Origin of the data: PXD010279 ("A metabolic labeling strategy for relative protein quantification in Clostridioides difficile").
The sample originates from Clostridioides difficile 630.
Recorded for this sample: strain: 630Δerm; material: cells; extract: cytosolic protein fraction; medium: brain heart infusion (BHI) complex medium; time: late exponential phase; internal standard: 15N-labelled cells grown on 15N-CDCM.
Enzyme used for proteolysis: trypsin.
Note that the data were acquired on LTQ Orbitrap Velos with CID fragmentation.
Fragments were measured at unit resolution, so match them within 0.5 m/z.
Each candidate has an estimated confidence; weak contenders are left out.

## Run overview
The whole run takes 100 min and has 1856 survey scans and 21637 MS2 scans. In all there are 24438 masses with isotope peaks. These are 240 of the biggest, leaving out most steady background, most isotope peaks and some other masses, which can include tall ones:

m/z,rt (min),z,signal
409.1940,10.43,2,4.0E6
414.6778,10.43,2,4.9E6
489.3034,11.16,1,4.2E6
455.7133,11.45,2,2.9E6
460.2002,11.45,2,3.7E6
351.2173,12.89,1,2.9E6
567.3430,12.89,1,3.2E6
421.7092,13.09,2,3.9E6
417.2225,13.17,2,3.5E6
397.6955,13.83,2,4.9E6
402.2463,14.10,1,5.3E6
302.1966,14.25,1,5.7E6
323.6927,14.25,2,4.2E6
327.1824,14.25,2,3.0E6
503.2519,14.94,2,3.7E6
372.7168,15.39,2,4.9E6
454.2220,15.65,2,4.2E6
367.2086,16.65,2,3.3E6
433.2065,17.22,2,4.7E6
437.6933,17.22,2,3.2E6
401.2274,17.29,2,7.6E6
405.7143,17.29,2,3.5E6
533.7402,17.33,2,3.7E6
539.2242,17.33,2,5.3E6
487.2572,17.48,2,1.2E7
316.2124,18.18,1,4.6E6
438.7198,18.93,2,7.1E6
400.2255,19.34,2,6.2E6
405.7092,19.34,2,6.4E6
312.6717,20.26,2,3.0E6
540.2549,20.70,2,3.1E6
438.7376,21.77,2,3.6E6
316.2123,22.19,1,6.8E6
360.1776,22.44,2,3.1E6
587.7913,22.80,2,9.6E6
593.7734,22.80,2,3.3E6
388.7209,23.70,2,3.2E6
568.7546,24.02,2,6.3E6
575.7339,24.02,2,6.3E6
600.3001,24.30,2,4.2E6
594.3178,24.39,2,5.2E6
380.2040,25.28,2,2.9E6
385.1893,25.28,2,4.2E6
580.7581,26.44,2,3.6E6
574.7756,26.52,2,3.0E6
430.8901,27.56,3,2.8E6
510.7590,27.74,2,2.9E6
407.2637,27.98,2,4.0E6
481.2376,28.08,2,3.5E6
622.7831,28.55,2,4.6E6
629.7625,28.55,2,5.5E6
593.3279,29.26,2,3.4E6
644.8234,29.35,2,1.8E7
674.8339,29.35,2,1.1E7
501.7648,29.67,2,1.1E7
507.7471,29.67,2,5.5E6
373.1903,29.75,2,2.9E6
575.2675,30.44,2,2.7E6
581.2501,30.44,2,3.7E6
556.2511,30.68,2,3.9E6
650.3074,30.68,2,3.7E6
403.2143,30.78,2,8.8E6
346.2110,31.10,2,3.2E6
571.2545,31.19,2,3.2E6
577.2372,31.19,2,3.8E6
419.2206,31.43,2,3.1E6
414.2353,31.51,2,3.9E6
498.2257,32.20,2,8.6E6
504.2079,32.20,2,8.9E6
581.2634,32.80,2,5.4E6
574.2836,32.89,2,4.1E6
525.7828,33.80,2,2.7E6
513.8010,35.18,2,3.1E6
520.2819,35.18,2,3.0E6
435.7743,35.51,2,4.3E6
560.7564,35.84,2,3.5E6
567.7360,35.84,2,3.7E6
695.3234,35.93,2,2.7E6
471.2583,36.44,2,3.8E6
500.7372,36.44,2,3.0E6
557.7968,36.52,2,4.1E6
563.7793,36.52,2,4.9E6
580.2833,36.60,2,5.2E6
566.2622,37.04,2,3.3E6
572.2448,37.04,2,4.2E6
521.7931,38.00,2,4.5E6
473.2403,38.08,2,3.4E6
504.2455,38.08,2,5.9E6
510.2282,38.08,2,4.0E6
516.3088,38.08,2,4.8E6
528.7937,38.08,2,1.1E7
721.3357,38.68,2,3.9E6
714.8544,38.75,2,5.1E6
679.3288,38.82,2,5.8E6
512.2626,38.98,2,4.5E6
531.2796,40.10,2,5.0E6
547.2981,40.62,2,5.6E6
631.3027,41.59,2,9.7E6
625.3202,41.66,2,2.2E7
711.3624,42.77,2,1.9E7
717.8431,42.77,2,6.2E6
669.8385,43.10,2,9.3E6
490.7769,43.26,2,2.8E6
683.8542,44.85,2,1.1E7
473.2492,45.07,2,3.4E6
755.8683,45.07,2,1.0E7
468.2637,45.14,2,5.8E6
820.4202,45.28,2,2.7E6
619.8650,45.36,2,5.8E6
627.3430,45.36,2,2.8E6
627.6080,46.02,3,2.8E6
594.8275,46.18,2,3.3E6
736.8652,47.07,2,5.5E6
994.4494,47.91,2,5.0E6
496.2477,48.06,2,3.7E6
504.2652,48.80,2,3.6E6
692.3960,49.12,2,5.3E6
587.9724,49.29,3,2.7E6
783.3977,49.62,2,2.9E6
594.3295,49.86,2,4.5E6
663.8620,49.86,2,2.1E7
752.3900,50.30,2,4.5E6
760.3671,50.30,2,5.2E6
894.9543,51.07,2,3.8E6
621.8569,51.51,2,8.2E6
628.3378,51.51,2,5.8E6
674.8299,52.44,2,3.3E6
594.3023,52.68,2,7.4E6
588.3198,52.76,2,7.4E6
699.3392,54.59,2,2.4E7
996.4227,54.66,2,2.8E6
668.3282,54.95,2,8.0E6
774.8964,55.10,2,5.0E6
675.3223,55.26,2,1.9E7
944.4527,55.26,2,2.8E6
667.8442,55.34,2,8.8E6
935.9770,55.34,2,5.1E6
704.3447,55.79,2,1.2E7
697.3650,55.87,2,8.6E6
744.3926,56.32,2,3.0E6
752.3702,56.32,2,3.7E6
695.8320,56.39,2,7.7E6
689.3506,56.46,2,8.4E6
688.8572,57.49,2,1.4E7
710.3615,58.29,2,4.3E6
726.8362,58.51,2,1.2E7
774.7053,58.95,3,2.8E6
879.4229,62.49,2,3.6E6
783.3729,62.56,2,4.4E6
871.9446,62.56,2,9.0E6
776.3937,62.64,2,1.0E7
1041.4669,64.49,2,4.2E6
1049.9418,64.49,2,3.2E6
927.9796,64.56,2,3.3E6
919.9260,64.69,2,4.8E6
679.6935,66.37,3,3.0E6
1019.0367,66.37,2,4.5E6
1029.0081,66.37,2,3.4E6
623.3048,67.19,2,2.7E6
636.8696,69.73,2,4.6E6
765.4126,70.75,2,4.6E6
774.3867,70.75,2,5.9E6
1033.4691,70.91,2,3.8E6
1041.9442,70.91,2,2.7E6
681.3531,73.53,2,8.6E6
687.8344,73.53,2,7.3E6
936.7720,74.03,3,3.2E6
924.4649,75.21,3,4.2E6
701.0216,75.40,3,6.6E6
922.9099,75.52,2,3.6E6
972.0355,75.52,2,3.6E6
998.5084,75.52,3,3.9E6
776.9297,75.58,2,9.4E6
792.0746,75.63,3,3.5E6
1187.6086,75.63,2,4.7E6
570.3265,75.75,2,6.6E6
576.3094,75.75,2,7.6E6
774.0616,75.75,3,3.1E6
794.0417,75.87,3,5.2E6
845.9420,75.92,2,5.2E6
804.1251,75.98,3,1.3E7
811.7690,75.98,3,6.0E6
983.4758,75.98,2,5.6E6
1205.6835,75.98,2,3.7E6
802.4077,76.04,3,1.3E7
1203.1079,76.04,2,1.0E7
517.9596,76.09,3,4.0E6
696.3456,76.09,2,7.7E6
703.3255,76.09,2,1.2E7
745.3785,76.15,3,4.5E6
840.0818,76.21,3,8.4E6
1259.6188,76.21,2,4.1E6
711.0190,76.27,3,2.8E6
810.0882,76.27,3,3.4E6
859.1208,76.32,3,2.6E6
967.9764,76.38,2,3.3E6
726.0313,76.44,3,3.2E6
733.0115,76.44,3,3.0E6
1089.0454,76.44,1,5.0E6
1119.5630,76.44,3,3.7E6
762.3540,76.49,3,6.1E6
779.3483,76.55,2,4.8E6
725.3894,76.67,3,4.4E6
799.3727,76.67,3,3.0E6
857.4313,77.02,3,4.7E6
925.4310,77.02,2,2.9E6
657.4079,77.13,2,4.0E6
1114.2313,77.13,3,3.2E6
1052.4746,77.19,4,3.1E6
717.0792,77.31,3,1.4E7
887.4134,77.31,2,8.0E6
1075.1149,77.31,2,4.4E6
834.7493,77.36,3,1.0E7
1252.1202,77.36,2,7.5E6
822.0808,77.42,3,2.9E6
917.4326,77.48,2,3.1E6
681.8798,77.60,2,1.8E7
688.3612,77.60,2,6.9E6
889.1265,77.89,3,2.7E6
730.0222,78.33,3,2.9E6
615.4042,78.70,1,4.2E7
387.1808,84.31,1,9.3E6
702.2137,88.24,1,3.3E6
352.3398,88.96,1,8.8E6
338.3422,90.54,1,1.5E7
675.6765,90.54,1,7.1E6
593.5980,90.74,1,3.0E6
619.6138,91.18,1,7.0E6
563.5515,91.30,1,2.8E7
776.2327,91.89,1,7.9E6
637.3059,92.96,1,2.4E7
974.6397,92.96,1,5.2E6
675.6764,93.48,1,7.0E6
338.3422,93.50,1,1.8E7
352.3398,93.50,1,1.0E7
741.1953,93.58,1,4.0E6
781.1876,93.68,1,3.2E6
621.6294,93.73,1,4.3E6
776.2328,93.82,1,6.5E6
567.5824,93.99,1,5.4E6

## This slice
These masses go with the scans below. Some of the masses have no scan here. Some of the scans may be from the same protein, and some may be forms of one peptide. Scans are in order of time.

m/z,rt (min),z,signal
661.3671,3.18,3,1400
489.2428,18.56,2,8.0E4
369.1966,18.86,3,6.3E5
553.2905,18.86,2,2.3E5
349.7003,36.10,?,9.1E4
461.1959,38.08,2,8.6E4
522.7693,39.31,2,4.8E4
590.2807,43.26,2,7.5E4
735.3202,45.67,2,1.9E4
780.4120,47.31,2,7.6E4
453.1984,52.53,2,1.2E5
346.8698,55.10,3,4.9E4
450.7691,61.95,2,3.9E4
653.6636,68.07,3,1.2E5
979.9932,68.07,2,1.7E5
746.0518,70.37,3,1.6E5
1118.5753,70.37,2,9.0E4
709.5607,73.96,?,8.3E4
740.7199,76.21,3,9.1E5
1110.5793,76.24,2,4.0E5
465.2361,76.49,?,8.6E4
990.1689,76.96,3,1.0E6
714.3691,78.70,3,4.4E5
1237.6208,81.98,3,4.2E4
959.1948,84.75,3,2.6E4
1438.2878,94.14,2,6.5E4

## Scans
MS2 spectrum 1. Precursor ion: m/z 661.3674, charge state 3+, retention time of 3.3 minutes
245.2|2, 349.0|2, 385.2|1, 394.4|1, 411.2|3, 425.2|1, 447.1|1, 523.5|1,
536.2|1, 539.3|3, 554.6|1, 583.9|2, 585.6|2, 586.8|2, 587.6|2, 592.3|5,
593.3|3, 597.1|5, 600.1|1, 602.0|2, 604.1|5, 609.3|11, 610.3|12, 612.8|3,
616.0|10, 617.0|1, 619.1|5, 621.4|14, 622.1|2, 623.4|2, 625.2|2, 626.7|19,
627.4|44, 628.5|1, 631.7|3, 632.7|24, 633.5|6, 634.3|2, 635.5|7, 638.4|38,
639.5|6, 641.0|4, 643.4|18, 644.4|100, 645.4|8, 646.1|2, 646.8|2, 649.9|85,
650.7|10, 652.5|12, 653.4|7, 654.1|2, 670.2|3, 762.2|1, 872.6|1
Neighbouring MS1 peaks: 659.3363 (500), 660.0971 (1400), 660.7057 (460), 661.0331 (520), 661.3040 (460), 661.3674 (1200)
Proposed sequence: no confident match

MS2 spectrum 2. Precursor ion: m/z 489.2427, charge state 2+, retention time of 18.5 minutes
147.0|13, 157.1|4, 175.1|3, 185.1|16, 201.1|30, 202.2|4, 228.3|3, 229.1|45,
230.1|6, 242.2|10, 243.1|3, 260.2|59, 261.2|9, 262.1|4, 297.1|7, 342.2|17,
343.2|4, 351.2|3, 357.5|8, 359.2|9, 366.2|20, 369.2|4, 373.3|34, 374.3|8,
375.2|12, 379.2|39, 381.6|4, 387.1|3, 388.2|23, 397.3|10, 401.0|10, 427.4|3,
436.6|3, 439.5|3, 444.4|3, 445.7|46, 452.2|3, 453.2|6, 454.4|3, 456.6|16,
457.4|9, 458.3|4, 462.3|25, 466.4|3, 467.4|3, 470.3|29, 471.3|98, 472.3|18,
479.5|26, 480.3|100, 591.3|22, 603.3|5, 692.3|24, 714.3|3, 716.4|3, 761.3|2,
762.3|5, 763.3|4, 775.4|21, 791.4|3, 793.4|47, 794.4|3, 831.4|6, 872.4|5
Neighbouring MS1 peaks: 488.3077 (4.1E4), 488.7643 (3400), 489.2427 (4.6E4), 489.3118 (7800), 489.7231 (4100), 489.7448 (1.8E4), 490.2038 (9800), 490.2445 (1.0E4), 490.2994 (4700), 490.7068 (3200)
Proposed sequence: SPTTTDIDK (high, 99%)
Identified fragments: y1 147.0 | y2 262.1 | y3 375.2 | y5 591.3 | y6 692.3 | y7 793.4 | y7^2 397.3 | y8^2 445.7 | b2 185.1 | b4 387.1 | b6 603.3 | b7 716.4 | b8 831.4 | y7-18 775.4 | y7-18^2 388.2 | y8-18 872.4 | b4-18 369.2 | b5-18 470.3 | a2 157.1 | a4 359.2 | parent-18^2 480.3 | y7 M+1 794.4

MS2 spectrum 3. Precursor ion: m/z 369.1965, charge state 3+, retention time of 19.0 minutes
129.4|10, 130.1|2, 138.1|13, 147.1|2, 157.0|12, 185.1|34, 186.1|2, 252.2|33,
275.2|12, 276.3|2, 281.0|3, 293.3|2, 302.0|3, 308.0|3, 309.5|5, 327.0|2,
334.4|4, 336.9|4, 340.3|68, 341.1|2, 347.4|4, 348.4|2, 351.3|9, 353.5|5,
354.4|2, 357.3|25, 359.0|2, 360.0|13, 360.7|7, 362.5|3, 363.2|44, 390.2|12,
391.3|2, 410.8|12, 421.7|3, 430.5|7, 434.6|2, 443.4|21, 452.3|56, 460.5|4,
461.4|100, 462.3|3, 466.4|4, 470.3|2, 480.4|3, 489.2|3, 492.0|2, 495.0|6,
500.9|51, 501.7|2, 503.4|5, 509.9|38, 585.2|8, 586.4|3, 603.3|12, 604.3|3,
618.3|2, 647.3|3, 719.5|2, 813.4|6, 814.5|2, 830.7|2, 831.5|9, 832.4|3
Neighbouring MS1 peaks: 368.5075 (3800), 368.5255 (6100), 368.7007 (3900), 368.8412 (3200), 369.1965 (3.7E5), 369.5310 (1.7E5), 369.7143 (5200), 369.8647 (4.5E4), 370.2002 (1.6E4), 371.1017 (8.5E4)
Against scan 2, the neutral mass is about 128.10 Da heavier. Shared peaks include scan 2's b2, b6, b8 and y1. Shifted by that mass, divided by the ion's charge: scan 2's y2 to 390.2 (y3 here), y3 to 503.4 (y4 here), y5 to 719.5 (y6 here), y7^2 to 461.4 (y8^2 here), y8^2 to 509.9 (y9^2 here).
Proposed sequence: SPTTTDIDKK (high, 99%)
Identified fragments: y1 147.1 | y2 275.2 | y2^2 138.1 | y3 390.2 | y4 503.4 | y4^2 252.2 | y5 618.3 | y6 719.5 | y6^2 360.0 | y7^2 410.8 | y8^2 461.4 | y9^2 509.9 | y9^3 340.3 | b2 185.1 | b6 603.3 | b8 831.5 | b9^2 480.4 | y6-18^2 351.3 | y8-18^2 452.3 | y9-18^2 500.9 | b6-18 585.2 | a2 157.0 | parent-18^3 363.2 | y3 M+1 391.3 | b6-18 M+1 586.4 | b6 M+1 604.3 | b8 M+1 832.4

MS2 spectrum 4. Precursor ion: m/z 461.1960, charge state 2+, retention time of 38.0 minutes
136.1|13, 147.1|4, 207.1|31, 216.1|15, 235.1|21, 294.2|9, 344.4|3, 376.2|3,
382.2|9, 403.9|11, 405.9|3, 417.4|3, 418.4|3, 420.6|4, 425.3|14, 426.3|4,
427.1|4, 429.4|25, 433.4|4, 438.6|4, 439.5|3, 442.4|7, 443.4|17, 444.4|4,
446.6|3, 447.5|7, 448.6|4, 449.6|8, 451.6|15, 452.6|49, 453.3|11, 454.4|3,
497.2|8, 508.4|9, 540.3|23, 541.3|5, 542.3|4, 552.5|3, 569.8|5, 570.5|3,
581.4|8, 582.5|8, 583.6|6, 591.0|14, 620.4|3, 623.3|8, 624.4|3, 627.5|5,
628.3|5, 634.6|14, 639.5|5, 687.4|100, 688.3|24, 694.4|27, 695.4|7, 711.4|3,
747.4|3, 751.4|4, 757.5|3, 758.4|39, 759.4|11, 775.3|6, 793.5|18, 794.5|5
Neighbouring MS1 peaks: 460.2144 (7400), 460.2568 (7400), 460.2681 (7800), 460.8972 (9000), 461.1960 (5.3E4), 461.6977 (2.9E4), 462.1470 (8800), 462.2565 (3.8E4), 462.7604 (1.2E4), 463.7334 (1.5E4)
Proposed sequence: YAM[Oxidation]DMFK (high, 99%)
Identified fragments: y1 147.1 | y2 294.2 | y3 425.3 | y4 540.3 | y5 687.4 | y6 758.4 | b2 235.1 | b3 382.2 | b4 497.2 | b5 628.3 | b6 775.3 | a2 207.1 | parent-18^2 452.6 | y3 M+1 426.3 | y4 M+1 541.3 | y5 M+1 688.3 | y6 M+1 759.4

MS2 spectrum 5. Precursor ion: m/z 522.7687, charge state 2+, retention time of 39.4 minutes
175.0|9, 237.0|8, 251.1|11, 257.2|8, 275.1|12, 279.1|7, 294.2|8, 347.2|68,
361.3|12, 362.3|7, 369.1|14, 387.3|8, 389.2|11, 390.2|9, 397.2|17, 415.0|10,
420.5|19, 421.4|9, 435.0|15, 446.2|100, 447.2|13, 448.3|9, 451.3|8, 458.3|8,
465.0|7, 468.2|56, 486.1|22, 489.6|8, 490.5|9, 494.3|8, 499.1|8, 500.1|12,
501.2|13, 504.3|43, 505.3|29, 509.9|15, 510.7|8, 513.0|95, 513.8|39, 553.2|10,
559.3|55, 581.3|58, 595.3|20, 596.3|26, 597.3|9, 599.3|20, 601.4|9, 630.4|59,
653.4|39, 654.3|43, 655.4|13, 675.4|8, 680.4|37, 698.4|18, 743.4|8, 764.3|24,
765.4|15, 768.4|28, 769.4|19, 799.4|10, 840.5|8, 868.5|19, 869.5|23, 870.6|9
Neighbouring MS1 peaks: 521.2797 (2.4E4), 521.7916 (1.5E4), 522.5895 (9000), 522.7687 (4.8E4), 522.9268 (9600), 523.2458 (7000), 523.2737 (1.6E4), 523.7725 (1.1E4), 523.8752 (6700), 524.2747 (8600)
Proposed sequence: EGDIAIVGDR (high, 99%)
Identified fragments: y1 175.0 | y3 347.2 | y4 446.2 | y5 559.3 | y6 630.4 | y7 743.4 | b6 599.3 | b7 698.4 | y8-18 840.5 | b4-18 397.2 | b5-18 468.2 | b6-18 581.3 | b7-18 680.4 | a4 387.3 | y4 M+1 447.2

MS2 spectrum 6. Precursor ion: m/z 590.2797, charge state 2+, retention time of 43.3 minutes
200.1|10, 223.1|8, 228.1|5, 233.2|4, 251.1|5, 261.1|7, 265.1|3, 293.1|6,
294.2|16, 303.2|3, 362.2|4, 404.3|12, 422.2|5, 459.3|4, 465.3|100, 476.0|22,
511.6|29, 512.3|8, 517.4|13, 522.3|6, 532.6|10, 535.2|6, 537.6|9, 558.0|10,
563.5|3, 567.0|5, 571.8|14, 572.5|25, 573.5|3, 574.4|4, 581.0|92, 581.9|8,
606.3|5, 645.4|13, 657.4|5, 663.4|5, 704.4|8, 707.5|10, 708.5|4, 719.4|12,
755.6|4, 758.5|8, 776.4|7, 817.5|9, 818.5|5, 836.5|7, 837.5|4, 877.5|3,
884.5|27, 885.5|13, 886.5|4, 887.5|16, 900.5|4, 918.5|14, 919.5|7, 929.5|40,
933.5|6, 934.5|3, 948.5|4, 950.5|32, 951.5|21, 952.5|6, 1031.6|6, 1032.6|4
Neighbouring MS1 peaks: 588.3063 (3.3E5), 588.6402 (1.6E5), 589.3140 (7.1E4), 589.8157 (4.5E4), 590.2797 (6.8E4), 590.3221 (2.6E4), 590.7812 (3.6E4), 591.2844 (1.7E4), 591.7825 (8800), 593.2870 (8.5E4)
Proposed sequence: SYPILDDDNK (very low, 30%)
Identified fragments: y2 261.1 | y5 606.3 | y6 719.4 | y8 929.5 | y8^2 465.3 | b2 251.1 | b5 574.4 | b2-18 233.2 | a2 223.1 | parent-18^2 581.0

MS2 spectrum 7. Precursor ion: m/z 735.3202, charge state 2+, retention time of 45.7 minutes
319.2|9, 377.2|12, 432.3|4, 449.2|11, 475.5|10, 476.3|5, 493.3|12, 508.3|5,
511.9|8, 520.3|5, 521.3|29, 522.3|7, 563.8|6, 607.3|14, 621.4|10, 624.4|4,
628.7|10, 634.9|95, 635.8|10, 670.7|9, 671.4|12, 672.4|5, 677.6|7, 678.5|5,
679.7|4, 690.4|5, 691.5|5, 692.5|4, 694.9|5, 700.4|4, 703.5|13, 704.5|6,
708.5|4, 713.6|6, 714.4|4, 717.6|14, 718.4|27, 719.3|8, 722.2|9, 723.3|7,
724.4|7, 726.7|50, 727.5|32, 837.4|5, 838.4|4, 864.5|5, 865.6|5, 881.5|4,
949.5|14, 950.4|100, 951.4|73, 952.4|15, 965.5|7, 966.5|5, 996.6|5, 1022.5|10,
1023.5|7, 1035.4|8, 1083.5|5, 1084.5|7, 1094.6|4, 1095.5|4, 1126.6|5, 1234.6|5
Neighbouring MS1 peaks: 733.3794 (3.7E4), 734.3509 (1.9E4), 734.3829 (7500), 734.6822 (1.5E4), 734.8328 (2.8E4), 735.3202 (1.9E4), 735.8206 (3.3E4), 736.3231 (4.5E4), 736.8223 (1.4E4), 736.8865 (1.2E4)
Proposed sequence: M[Oxidation]NNEGAFEELSGR (fairly high, 90%)
Identified fragments: y3 319.2 | y4 432.3 | y6 690.4 | y7 837.4 | y9 965.5 | y10 1094.6 | parent-18^2 726.7 | y9 M+1 966.5

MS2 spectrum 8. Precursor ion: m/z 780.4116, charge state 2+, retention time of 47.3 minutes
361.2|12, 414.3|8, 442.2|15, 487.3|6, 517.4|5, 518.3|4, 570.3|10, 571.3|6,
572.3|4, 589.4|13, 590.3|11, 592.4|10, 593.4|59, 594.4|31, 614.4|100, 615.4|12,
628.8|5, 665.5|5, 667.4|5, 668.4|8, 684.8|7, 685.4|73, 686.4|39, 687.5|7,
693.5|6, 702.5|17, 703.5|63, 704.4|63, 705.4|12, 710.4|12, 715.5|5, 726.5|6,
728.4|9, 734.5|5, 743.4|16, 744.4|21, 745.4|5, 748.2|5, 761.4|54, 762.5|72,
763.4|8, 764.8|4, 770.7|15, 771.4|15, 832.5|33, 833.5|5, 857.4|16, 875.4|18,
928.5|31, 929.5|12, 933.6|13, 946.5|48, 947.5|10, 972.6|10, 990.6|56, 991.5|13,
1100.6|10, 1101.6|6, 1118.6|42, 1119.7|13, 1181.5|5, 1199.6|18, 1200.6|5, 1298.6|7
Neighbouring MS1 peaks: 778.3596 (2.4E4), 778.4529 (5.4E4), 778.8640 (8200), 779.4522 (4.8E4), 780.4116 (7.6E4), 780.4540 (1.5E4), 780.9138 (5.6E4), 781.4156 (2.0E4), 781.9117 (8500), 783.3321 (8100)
Proposed sequence: GVEGVQGTFAPGVVSR (high, 99%)
Identified fragments: y3 361.2 | y5 517.4 | y6 614.4 | y7 685.4 | y8 832.5 | y9 933.6 | y10 990.6 | y11 1118.6 | y14^2 702.5 | b5 442.2 | b6 570.3 | b8 728.4 | b9 875.4 | b10 946.5 | b13 1199.6 | b14 1298.6 | y7-18 667.4 | y7-17 668.4 | y10-18 972.6 | b8-18 710.4 | b9-18 857.4 | b10-18 928.5 | b13-18 1181.5 | a5 414.3 | b12 or y11-18 1100.6 | parent-18^2 771.4 | y6 M+1 615.4 | y7 M+1 686.4 | y8 M+1 833.5 | b10 M+1 947.5 | y10 M+1 991.5 | y11 M+1 1119.7

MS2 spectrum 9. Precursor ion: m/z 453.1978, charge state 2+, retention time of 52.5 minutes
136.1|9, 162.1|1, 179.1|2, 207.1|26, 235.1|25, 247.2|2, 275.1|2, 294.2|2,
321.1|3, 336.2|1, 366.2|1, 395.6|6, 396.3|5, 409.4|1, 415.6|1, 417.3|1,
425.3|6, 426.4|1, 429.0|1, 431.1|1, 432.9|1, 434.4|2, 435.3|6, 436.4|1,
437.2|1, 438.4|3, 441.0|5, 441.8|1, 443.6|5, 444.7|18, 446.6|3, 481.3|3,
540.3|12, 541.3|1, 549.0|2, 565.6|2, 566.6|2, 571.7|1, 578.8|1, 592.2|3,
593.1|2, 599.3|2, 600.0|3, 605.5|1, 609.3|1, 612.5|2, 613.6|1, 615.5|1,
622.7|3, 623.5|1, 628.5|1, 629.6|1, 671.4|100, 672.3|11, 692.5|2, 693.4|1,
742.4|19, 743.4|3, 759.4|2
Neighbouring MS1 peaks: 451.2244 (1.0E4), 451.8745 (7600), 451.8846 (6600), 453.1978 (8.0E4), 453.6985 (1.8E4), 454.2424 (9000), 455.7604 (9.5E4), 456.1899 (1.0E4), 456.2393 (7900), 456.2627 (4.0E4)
Compared with scan 4, this peptide measures about 16.00 Da lighter. Recurring here: scan 4's b2, y3 and y4. Moved by the same mass: that scan's b4 to 481.3, y5 to 671.4, y6 to 742.4.
Proposed sequence: YAMDMFK (high, 99%)
Identified fragments: y3 425.3 | y4 540.3 | y5 671.4 | y6 742.4 | b2 235.1 | b4 481.3 | a2 207.1 | y3 M+1 426.4 | y4 M+1 541.3 | y5 M+1 672.3 | y6 M+1 743.4

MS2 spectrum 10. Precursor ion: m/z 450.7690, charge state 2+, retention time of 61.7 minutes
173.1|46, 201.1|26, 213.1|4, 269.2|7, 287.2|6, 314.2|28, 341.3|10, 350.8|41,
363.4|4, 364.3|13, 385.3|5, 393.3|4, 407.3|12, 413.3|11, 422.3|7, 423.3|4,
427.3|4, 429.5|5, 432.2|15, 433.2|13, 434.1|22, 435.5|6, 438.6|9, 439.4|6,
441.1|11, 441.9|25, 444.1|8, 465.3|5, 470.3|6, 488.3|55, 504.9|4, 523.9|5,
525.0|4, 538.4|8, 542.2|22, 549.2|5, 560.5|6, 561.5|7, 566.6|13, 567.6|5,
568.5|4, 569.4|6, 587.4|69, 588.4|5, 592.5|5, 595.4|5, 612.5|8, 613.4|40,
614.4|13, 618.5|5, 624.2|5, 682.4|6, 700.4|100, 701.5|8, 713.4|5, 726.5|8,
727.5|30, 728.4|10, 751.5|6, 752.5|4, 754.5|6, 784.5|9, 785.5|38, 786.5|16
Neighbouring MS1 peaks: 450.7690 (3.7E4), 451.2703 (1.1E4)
Proposed sequence: SLLVFGHK (high, 99%)
Identified fragments: y3 341.3 | y4 488.3 | y5 587.4 | y6 700.4 | y6^2 350.8 | y7^2 407.3 | b2 201.1 | b3 314.2 | b4 413.3 | b7 754.5 | y4-18 470.3 | y5-18 569.4 | y6-18 682.4 | a2 173.1 | a4 385.3 | a7 726.5 | parent-18^2 441.9 | y5 M+1 588.4 | y6 M+1 701.5

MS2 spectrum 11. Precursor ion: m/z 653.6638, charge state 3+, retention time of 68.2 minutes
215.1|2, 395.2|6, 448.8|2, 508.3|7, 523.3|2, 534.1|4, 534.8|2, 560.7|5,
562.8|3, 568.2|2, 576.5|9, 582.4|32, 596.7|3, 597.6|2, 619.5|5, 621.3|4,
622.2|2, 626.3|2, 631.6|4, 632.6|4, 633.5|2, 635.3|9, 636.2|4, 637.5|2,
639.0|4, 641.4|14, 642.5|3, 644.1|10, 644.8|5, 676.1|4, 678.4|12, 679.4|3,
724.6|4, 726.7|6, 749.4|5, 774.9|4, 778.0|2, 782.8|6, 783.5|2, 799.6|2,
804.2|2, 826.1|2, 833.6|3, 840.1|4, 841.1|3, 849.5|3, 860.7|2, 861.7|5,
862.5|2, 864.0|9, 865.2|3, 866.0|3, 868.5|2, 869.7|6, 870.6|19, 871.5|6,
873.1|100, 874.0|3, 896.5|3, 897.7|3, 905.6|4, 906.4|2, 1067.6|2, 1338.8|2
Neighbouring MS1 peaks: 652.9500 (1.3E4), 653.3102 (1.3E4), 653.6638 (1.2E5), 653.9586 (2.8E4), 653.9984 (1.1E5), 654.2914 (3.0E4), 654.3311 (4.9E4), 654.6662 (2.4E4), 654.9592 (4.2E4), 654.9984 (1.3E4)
Proposed sequence: TLPVTYDDGTFAGIITM[Oxidation]K (high, 99%)
Identified fragments: y3 395.2 | y4 508.3 | y6 678.4 | y7 749.4 | y8 896.5 | y8^2 448.8 | y13^2 724.6 | y14^2 774.9 | y16^2 873.1 | b2 215.1 | b8 905.6 | b12^2 641.4 | y11-18^2 576.5 | y16-18^2 864.0 | y6 M+1 679.4 | b8 M+1 906.4

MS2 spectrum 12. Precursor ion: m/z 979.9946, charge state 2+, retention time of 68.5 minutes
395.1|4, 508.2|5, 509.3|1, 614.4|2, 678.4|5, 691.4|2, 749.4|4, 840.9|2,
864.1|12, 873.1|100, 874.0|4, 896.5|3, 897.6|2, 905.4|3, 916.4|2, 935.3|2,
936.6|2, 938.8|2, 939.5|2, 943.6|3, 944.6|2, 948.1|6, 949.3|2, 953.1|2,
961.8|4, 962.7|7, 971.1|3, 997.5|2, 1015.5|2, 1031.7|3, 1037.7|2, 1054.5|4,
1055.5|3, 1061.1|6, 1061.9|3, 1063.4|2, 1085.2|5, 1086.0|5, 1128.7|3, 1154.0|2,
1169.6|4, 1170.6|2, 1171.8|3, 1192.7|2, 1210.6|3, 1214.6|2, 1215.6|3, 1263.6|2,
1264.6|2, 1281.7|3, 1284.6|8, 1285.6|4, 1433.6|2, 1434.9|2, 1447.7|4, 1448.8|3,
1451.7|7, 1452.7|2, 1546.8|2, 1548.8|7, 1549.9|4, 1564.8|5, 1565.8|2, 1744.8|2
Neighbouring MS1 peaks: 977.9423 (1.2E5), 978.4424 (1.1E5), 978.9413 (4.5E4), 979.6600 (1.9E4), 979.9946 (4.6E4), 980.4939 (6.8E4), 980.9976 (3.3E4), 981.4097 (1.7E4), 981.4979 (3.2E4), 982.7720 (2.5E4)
Same neutral mass as scan 11, at another charge and at about the same time. Shared peaks include scan 11's b8, y3, y4, y6, y7, y8 and y16^2.
Proposed sequence: TLPVTYDDGTFAGIITM[Oxidation]K (high, 99%)
Identified fragments: y3 395.1 | y4 508.2 | y6 678.4 | y7 749.4 | y8 896.5 | y10 1054.5 | y11 1169.6 | y12 1284.6 | y13 1447.7 | y14 1548.8 | y16^2 873.1 | b8 905.4 | b10 1063.4 | b11 1210.6 | b12 1281.7 | b14 1451.7 | b15 1564.8 | y16-18^2 864.1 | b12-18 1263.6 | b14-18 1433.6 | b15-18 1546.8 | parent-18^2 971.1 | y4 M+1 509.3 | y8 M+1 897.6 | y10 M+1 1055.5 | y11 M+1 1170.6 | y12 M+1 1285.6 | y13 M+1 1448.8 | b14 M+1 1452.7 | y14 M+1 1549.9 | b15 M+1 1565.8

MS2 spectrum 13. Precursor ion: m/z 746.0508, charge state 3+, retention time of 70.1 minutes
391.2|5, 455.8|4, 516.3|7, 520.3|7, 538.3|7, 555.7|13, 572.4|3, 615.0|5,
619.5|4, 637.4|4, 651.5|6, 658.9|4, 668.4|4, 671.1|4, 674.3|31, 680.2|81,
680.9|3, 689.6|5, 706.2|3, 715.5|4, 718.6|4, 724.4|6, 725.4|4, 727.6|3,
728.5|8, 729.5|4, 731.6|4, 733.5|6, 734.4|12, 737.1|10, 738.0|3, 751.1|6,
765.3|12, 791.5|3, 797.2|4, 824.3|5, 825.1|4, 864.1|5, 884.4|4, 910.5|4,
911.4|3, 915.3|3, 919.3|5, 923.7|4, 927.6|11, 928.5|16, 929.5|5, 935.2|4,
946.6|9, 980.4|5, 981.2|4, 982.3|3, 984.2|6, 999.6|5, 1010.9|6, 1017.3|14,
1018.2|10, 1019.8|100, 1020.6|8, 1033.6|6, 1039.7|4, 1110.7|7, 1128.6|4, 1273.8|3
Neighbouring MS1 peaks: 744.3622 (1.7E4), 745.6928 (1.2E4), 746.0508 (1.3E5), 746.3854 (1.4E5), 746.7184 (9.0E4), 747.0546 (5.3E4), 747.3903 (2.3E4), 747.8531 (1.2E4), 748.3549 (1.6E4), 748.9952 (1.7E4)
Proposed sequence: VVPLTPTSSILEAYNLM[Oxidation]DEK (fairly high, 90%)
Identified fragments: y4 538.3 | y5 651.5 | y6 765.3 | y7 928.5 | y8 999.6 | y9 1128.6 | y15^2 864.1 | y18^2 1019.8 | y4-18 520.3 | y7-18 910.5 | y7 M+1 929.5

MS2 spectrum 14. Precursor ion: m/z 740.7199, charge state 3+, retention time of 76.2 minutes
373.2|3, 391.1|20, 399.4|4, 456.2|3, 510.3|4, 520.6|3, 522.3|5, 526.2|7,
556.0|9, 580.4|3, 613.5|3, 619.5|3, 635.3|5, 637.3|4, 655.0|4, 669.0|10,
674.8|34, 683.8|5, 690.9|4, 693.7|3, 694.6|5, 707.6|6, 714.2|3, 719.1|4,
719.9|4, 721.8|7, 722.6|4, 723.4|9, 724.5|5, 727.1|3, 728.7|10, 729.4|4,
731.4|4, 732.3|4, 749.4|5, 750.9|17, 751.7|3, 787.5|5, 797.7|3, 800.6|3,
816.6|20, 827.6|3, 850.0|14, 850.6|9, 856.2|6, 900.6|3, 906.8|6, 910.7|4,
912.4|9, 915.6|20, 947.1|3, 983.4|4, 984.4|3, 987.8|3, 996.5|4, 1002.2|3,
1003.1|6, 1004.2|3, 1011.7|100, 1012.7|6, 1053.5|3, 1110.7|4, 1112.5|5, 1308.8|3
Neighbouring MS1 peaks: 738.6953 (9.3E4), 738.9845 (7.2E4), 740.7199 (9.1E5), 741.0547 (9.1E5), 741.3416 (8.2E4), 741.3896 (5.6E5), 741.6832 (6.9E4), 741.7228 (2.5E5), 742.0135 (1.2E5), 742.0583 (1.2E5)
Against scan 13, this peptide measures about 15.99 Da lighter. Shifted by that mass: scan 13's y4 to 522.3, y5 to 635.3, y6 to 749.4, y7 to 912.4, y8 to 983.4.
Proposed sequence: VVPLTPTSSILEAYNLMDEK (high, 99%)
Identified fragments: y3 391.1 | y4 522.3 | y5 635.3 | y6 749.4 | y7 912.4 | y8 983.4 | y9 1112.5 | y10^2 613.5 | y18^2 1011.7 | b5 510.3 | b12^2 619.5 | b13 1308.8 | b13^2 655.0 | b16^2 850.0 | b17^2 915.6 | y3-18 373.2 | y6-18 731.4 | y6-17 732.3 | y8 M+1 984.4

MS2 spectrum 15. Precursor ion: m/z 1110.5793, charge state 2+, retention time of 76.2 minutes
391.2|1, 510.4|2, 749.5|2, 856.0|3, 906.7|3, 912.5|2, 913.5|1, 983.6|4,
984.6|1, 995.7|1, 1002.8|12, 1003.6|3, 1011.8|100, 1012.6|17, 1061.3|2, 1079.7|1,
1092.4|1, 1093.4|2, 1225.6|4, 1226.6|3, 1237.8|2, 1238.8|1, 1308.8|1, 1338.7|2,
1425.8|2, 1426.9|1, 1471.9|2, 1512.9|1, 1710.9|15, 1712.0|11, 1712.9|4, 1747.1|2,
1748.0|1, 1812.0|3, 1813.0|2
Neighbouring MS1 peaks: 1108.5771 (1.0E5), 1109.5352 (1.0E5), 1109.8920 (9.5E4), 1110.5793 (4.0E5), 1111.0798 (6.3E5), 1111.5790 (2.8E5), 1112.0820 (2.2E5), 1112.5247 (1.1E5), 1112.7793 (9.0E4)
Same neutral mass as scan 14, in a different charge state and at about the same time. The peaks in common include that scan's b5, b13, y6, y7, y8 and y18^2.
Proposed sequence: VVPLTPTSSILEAYNLMDEK (high, 99%)
Identified fragments: y6 749.5 | y7 912.5 | y8 983.6 | y10 1225.6 | y15 1710.9 | y15^2 856.0 | y16^2 906.7 | y18^2 1011.8 | b5 510.4 | b10 995.7 | b12 1237.8 | b13 1308.8 | b14 1471.9 | y18-18^2 1002.8 | y7 M+1 913.5 | y8 M+1 984.6 | y10 M+1 1226.6 | b12 M+1 1238.8 | y15 M+1 1712.0

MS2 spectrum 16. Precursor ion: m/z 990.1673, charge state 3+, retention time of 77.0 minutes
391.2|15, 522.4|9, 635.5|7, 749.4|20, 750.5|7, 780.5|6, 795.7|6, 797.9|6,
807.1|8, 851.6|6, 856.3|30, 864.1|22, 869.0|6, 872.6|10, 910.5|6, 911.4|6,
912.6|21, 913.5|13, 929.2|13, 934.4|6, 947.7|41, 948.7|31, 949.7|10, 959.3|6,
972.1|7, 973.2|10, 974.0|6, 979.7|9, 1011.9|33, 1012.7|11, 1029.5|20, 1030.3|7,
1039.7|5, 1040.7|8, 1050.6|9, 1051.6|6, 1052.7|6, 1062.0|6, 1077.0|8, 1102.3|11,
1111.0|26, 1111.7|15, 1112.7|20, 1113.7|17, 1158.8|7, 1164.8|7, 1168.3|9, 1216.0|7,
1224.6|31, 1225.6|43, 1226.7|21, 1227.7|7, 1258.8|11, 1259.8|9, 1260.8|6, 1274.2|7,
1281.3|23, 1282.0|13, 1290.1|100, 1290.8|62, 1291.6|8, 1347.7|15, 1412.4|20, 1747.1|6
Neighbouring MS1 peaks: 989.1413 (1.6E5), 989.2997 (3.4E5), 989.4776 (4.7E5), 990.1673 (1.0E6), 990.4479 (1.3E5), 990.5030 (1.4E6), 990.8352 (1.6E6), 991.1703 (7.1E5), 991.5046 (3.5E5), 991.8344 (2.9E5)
Against scan 15, the neutral mass is about 748.34 Da heavier. Recurring here: scan 15's y7, y10, y15^2 and y18^2. Moved by the same mass: scan 15's b5 to 1258.8 (b11 here).
Proposed sequence: DLNYDKVVPLTPTSSILEAYNLMDEK (fairly high, 90%)
Identified fragments: y3 391.2 | y4 522.4 | y5 635.5 | y7 912.6 | y9 1112.7 | y10 1225.6 | y15^2 856.3 | y18^2 1011.9 | b8 947.7 | b11 1258.8 | b16^2 872.6 | b17^2 929.2 | b19^2 1029.5 | b22^2 1224.6 | b23^2 1290.1 | b24^2 1347.7 | b21-18^2 1158.8 | y6 or b6 749.4 | y20^2 or b20^2 1111.0 | y7 M+1 913.5 | b8 M+1 948.7 | y9 M+1 1113.7 | y10 M+1 1226.7 | b11 M+1 1259.8

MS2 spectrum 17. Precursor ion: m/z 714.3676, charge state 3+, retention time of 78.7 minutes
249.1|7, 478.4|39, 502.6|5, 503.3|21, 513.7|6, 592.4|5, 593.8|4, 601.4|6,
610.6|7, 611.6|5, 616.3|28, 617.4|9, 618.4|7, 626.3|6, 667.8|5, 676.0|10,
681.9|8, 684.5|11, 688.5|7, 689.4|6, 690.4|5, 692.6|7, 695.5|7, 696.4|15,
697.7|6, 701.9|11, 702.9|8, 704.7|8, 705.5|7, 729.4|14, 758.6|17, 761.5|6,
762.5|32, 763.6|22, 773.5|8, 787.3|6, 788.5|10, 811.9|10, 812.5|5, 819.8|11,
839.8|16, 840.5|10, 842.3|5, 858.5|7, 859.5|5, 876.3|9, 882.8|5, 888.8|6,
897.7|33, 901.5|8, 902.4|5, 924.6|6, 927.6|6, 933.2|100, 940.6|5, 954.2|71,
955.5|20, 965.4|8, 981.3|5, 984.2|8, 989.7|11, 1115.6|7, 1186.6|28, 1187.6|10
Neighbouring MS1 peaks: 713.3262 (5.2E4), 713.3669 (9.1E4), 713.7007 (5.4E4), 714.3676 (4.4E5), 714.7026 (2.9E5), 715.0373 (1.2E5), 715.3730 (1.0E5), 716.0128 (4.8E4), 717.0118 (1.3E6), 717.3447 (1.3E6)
Proposed sequence: YALDYFKVDAPEILDNVR (high, 99%)
Identified fragments: y4 503.3 | y5 616.3 | y6 729.4 | y7 858.5 | y8 955.5 | y8^2 478.4 | y13^2 758.6 | y14^2 839.8 | y15^2 897.7 | y16^2 954.2 | y17^2 989.7 | b5 626.3 | b6 773.5 | b7 901.5 | b9 1115.6 | b10 1186.6 | b10^2 593.8 | b14^2 819.8 | b17^2 984.2 | y12-18^2 676.0 | y5 M+1 617.4 | y7 M+1 859.5 | b7 M+1 902.4 | b10 M+1 1187.6

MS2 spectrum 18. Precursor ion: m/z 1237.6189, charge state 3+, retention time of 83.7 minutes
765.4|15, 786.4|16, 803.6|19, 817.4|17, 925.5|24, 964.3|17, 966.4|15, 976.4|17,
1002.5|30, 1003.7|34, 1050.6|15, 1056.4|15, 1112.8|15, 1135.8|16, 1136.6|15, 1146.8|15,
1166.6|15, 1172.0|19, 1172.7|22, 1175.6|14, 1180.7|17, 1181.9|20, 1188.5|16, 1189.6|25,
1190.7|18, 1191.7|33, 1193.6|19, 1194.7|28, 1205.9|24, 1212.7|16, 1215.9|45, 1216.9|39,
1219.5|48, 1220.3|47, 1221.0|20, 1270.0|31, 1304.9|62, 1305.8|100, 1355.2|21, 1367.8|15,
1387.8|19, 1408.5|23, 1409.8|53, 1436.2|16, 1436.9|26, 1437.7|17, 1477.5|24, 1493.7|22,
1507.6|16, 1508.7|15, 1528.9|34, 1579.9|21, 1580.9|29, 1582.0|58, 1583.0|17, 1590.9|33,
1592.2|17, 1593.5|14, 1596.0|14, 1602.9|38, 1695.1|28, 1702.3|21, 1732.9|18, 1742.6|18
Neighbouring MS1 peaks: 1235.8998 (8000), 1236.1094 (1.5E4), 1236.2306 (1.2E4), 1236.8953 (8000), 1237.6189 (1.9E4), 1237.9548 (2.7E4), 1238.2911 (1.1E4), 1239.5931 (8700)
Proposed sequence: VEGLIDTLAHYGADEVIVVDDEALAVYTTEPYTK as its M+1 isotope (very low, 30%)
Identified fragments: y8 1002.5 | y10 1172.7 | y22^2 1221.0 | b24^2 1270.0 | b25^2 1304.9 | b27^2 1436.2 | b11-18 1194.7

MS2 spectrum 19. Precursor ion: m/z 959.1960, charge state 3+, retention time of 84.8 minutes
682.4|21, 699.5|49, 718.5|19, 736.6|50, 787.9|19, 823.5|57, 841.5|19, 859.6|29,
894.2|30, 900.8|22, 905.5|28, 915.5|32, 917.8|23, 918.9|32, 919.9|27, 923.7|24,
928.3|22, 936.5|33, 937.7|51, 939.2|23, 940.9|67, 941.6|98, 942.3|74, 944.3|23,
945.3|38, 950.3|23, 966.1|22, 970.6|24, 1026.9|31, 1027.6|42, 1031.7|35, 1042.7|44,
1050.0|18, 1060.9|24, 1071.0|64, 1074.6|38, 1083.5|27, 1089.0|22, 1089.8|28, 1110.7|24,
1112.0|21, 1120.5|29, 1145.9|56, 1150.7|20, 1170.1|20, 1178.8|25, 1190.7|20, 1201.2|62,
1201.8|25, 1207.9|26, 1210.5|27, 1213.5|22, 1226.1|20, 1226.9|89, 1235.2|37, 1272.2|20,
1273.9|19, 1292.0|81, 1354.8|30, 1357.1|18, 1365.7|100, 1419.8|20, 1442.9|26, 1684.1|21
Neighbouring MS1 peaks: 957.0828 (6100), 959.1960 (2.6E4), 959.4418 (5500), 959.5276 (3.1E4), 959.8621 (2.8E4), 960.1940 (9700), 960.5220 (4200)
Proposed sequence: ENNVEIPYEIAGLLLSAILSDTLLFK (high, 99%)
Identified fragments: y6 736.6 | y7 823.5 | y8 936.5 | y10 1120.5 | y11 1207.9 | y21^2 1145.9 | y22^2 1210.5 | b6 699.5 | b13 1442.9 | b18^2 970.6 | b19^2 1026.9 | b20^2 1071.0 | b22^2 1178.8 | b23^2 1235.2 | b24^2 1292.0 | b25^2 1365.7 | y6-18 718.5 | y11-17 1190.7 | y18-18^2 950.3 | b6-17 682.4 | b8-18 941.6

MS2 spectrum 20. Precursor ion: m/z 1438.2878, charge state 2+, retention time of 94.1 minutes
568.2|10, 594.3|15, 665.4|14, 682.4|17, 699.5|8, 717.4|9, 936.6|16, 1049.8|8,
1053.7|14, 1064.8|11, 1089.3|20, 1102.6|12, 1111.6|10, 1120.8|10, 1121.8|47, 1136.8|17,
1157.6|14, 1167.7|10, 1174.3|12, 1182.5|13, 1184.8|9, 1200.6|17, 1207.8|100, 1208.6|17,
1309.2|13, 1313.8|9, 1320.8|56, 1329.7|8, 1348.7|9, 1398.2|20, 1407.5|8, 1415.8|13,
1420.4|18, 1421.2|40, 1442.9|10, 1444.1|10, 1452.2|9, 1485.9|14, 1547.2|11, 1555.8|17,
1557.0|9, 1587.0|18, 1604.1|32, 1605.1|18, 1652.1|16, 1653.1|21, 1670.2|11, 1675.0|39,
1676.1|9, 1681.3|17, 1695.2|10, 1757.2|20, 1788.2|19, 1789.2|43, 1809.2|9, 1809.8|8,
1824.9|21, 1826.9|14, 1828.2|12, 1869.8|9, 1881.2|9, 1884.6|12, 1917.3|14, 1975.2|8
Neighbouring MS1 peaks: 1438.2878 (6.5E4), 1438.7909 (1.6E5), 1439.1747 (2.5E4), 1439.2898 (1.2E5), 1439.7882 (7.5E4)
Same neutral mass as scan 19, at another charge, but 9 min later. Shared peaks include scan 19's b6, b13, y8, y10 and y11.
Proposed sequence: ENNVEIPYEIAGLLLSAILSDTLLFK (fairly high, 90%)
Identified fragments: y8 936.6 | y9 1049.8 | y10 1120.8 | y11 1207.8 | y12 1320.8 | y15 1604.1 | y16 1675.0 | y17 1788.2 | y18 1917.3 | y20^2 1089.3 | b6 699.5 | b12 1329.7 | b13 1442.9 | b14 1555.8 | b17 1826.9 | b6-17 682.4 | y11 M+1 1208.6 | b13 M+1 1444.1 | b14 M+1 1557.0 | y15 M+1 1605.1 | y16 M+1 1676.1

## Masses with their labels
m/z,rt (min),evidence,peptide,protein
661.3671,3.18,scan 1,not assigned,-
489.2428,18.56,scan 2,SPTTTDIDK,ppaC
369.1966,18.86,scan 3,SPTTTDIDKK,ppaC
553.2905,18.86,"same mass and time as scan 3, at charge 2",SPTTTDIDKK,ppaC
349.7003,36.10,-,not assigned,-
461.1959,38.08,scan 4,YAM[Oxidation]DMFK,ppaC
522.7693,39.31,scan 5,EGDIAIVGDR,ppaC
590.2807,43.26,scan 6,SYPILDDDNK (only a guess),"ppaC, if the peptide is right"
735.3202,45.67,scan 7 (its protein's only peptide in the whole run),M[Oxidation]NNEGAFEELSGR,cat1 (rests on one peptide)
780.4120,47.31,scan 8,GVEGVQGTFAPGVVSR,ppaC
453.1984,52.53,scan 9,YAMDMFK,ppaC
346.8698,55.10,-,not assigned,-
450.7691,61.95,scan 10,SLLVFGHK,ppaC
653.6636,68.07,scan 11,TLPVTYDDGTFAGIITM[Oxidation]K,ppaC
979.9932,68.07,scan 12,TLPVTYDDGTFAGIITM[Oxidation]K,ppaC
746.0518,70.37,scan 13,VVPLTPTSSILEAYNLM[Oxidation]DEK,ppaC
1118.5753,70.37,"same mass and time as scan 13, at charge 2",VVPLTPTSSILEAYNLM[Oxidation]DEK,ppaC
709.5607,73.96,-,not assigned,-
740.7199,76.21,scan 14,VVPLTPTSSILEAYNLMDEK,ppaC
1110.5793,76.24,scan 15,VVPLTPTSSILEAYNLMDEK,ppaC
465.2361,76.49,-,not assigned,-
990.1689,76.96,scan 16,DLNYDKVVPLTPTSSILEAYNLMDEK,ppaC
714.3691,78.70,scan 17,YALDYFKVDAPEILDNVR,ppaC
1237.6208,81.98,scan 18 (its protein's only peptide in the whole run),VEGLIDTLAHYGADEVIVVDDEALAVYTTEPYTK as its M+1 isotope (only a guess),"etfA3, if the peptide is right (rests on one peptide)"
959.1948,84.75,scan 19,ENNVEIPYEIAGLLLSAILSDTLLFK,ppaC
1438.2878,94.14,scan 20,ENNVEIPYEIAGLLLSAILSDTLLFK,ppaC

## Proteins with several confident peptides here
- Scans 2, 3, 4, 5, 8, 9, 10, 11, 12, 13, 14, 15, 16, 17, 19 and 20: 11 peptides of inorganic diphosphatase (ppaC, Q18D73). These scans cover residues 2-9, 47-64, 69-94, 98-115, 172-181, 356-391, 407-413 and 501-516 of its 532 residues. Scan 6 may belong here too.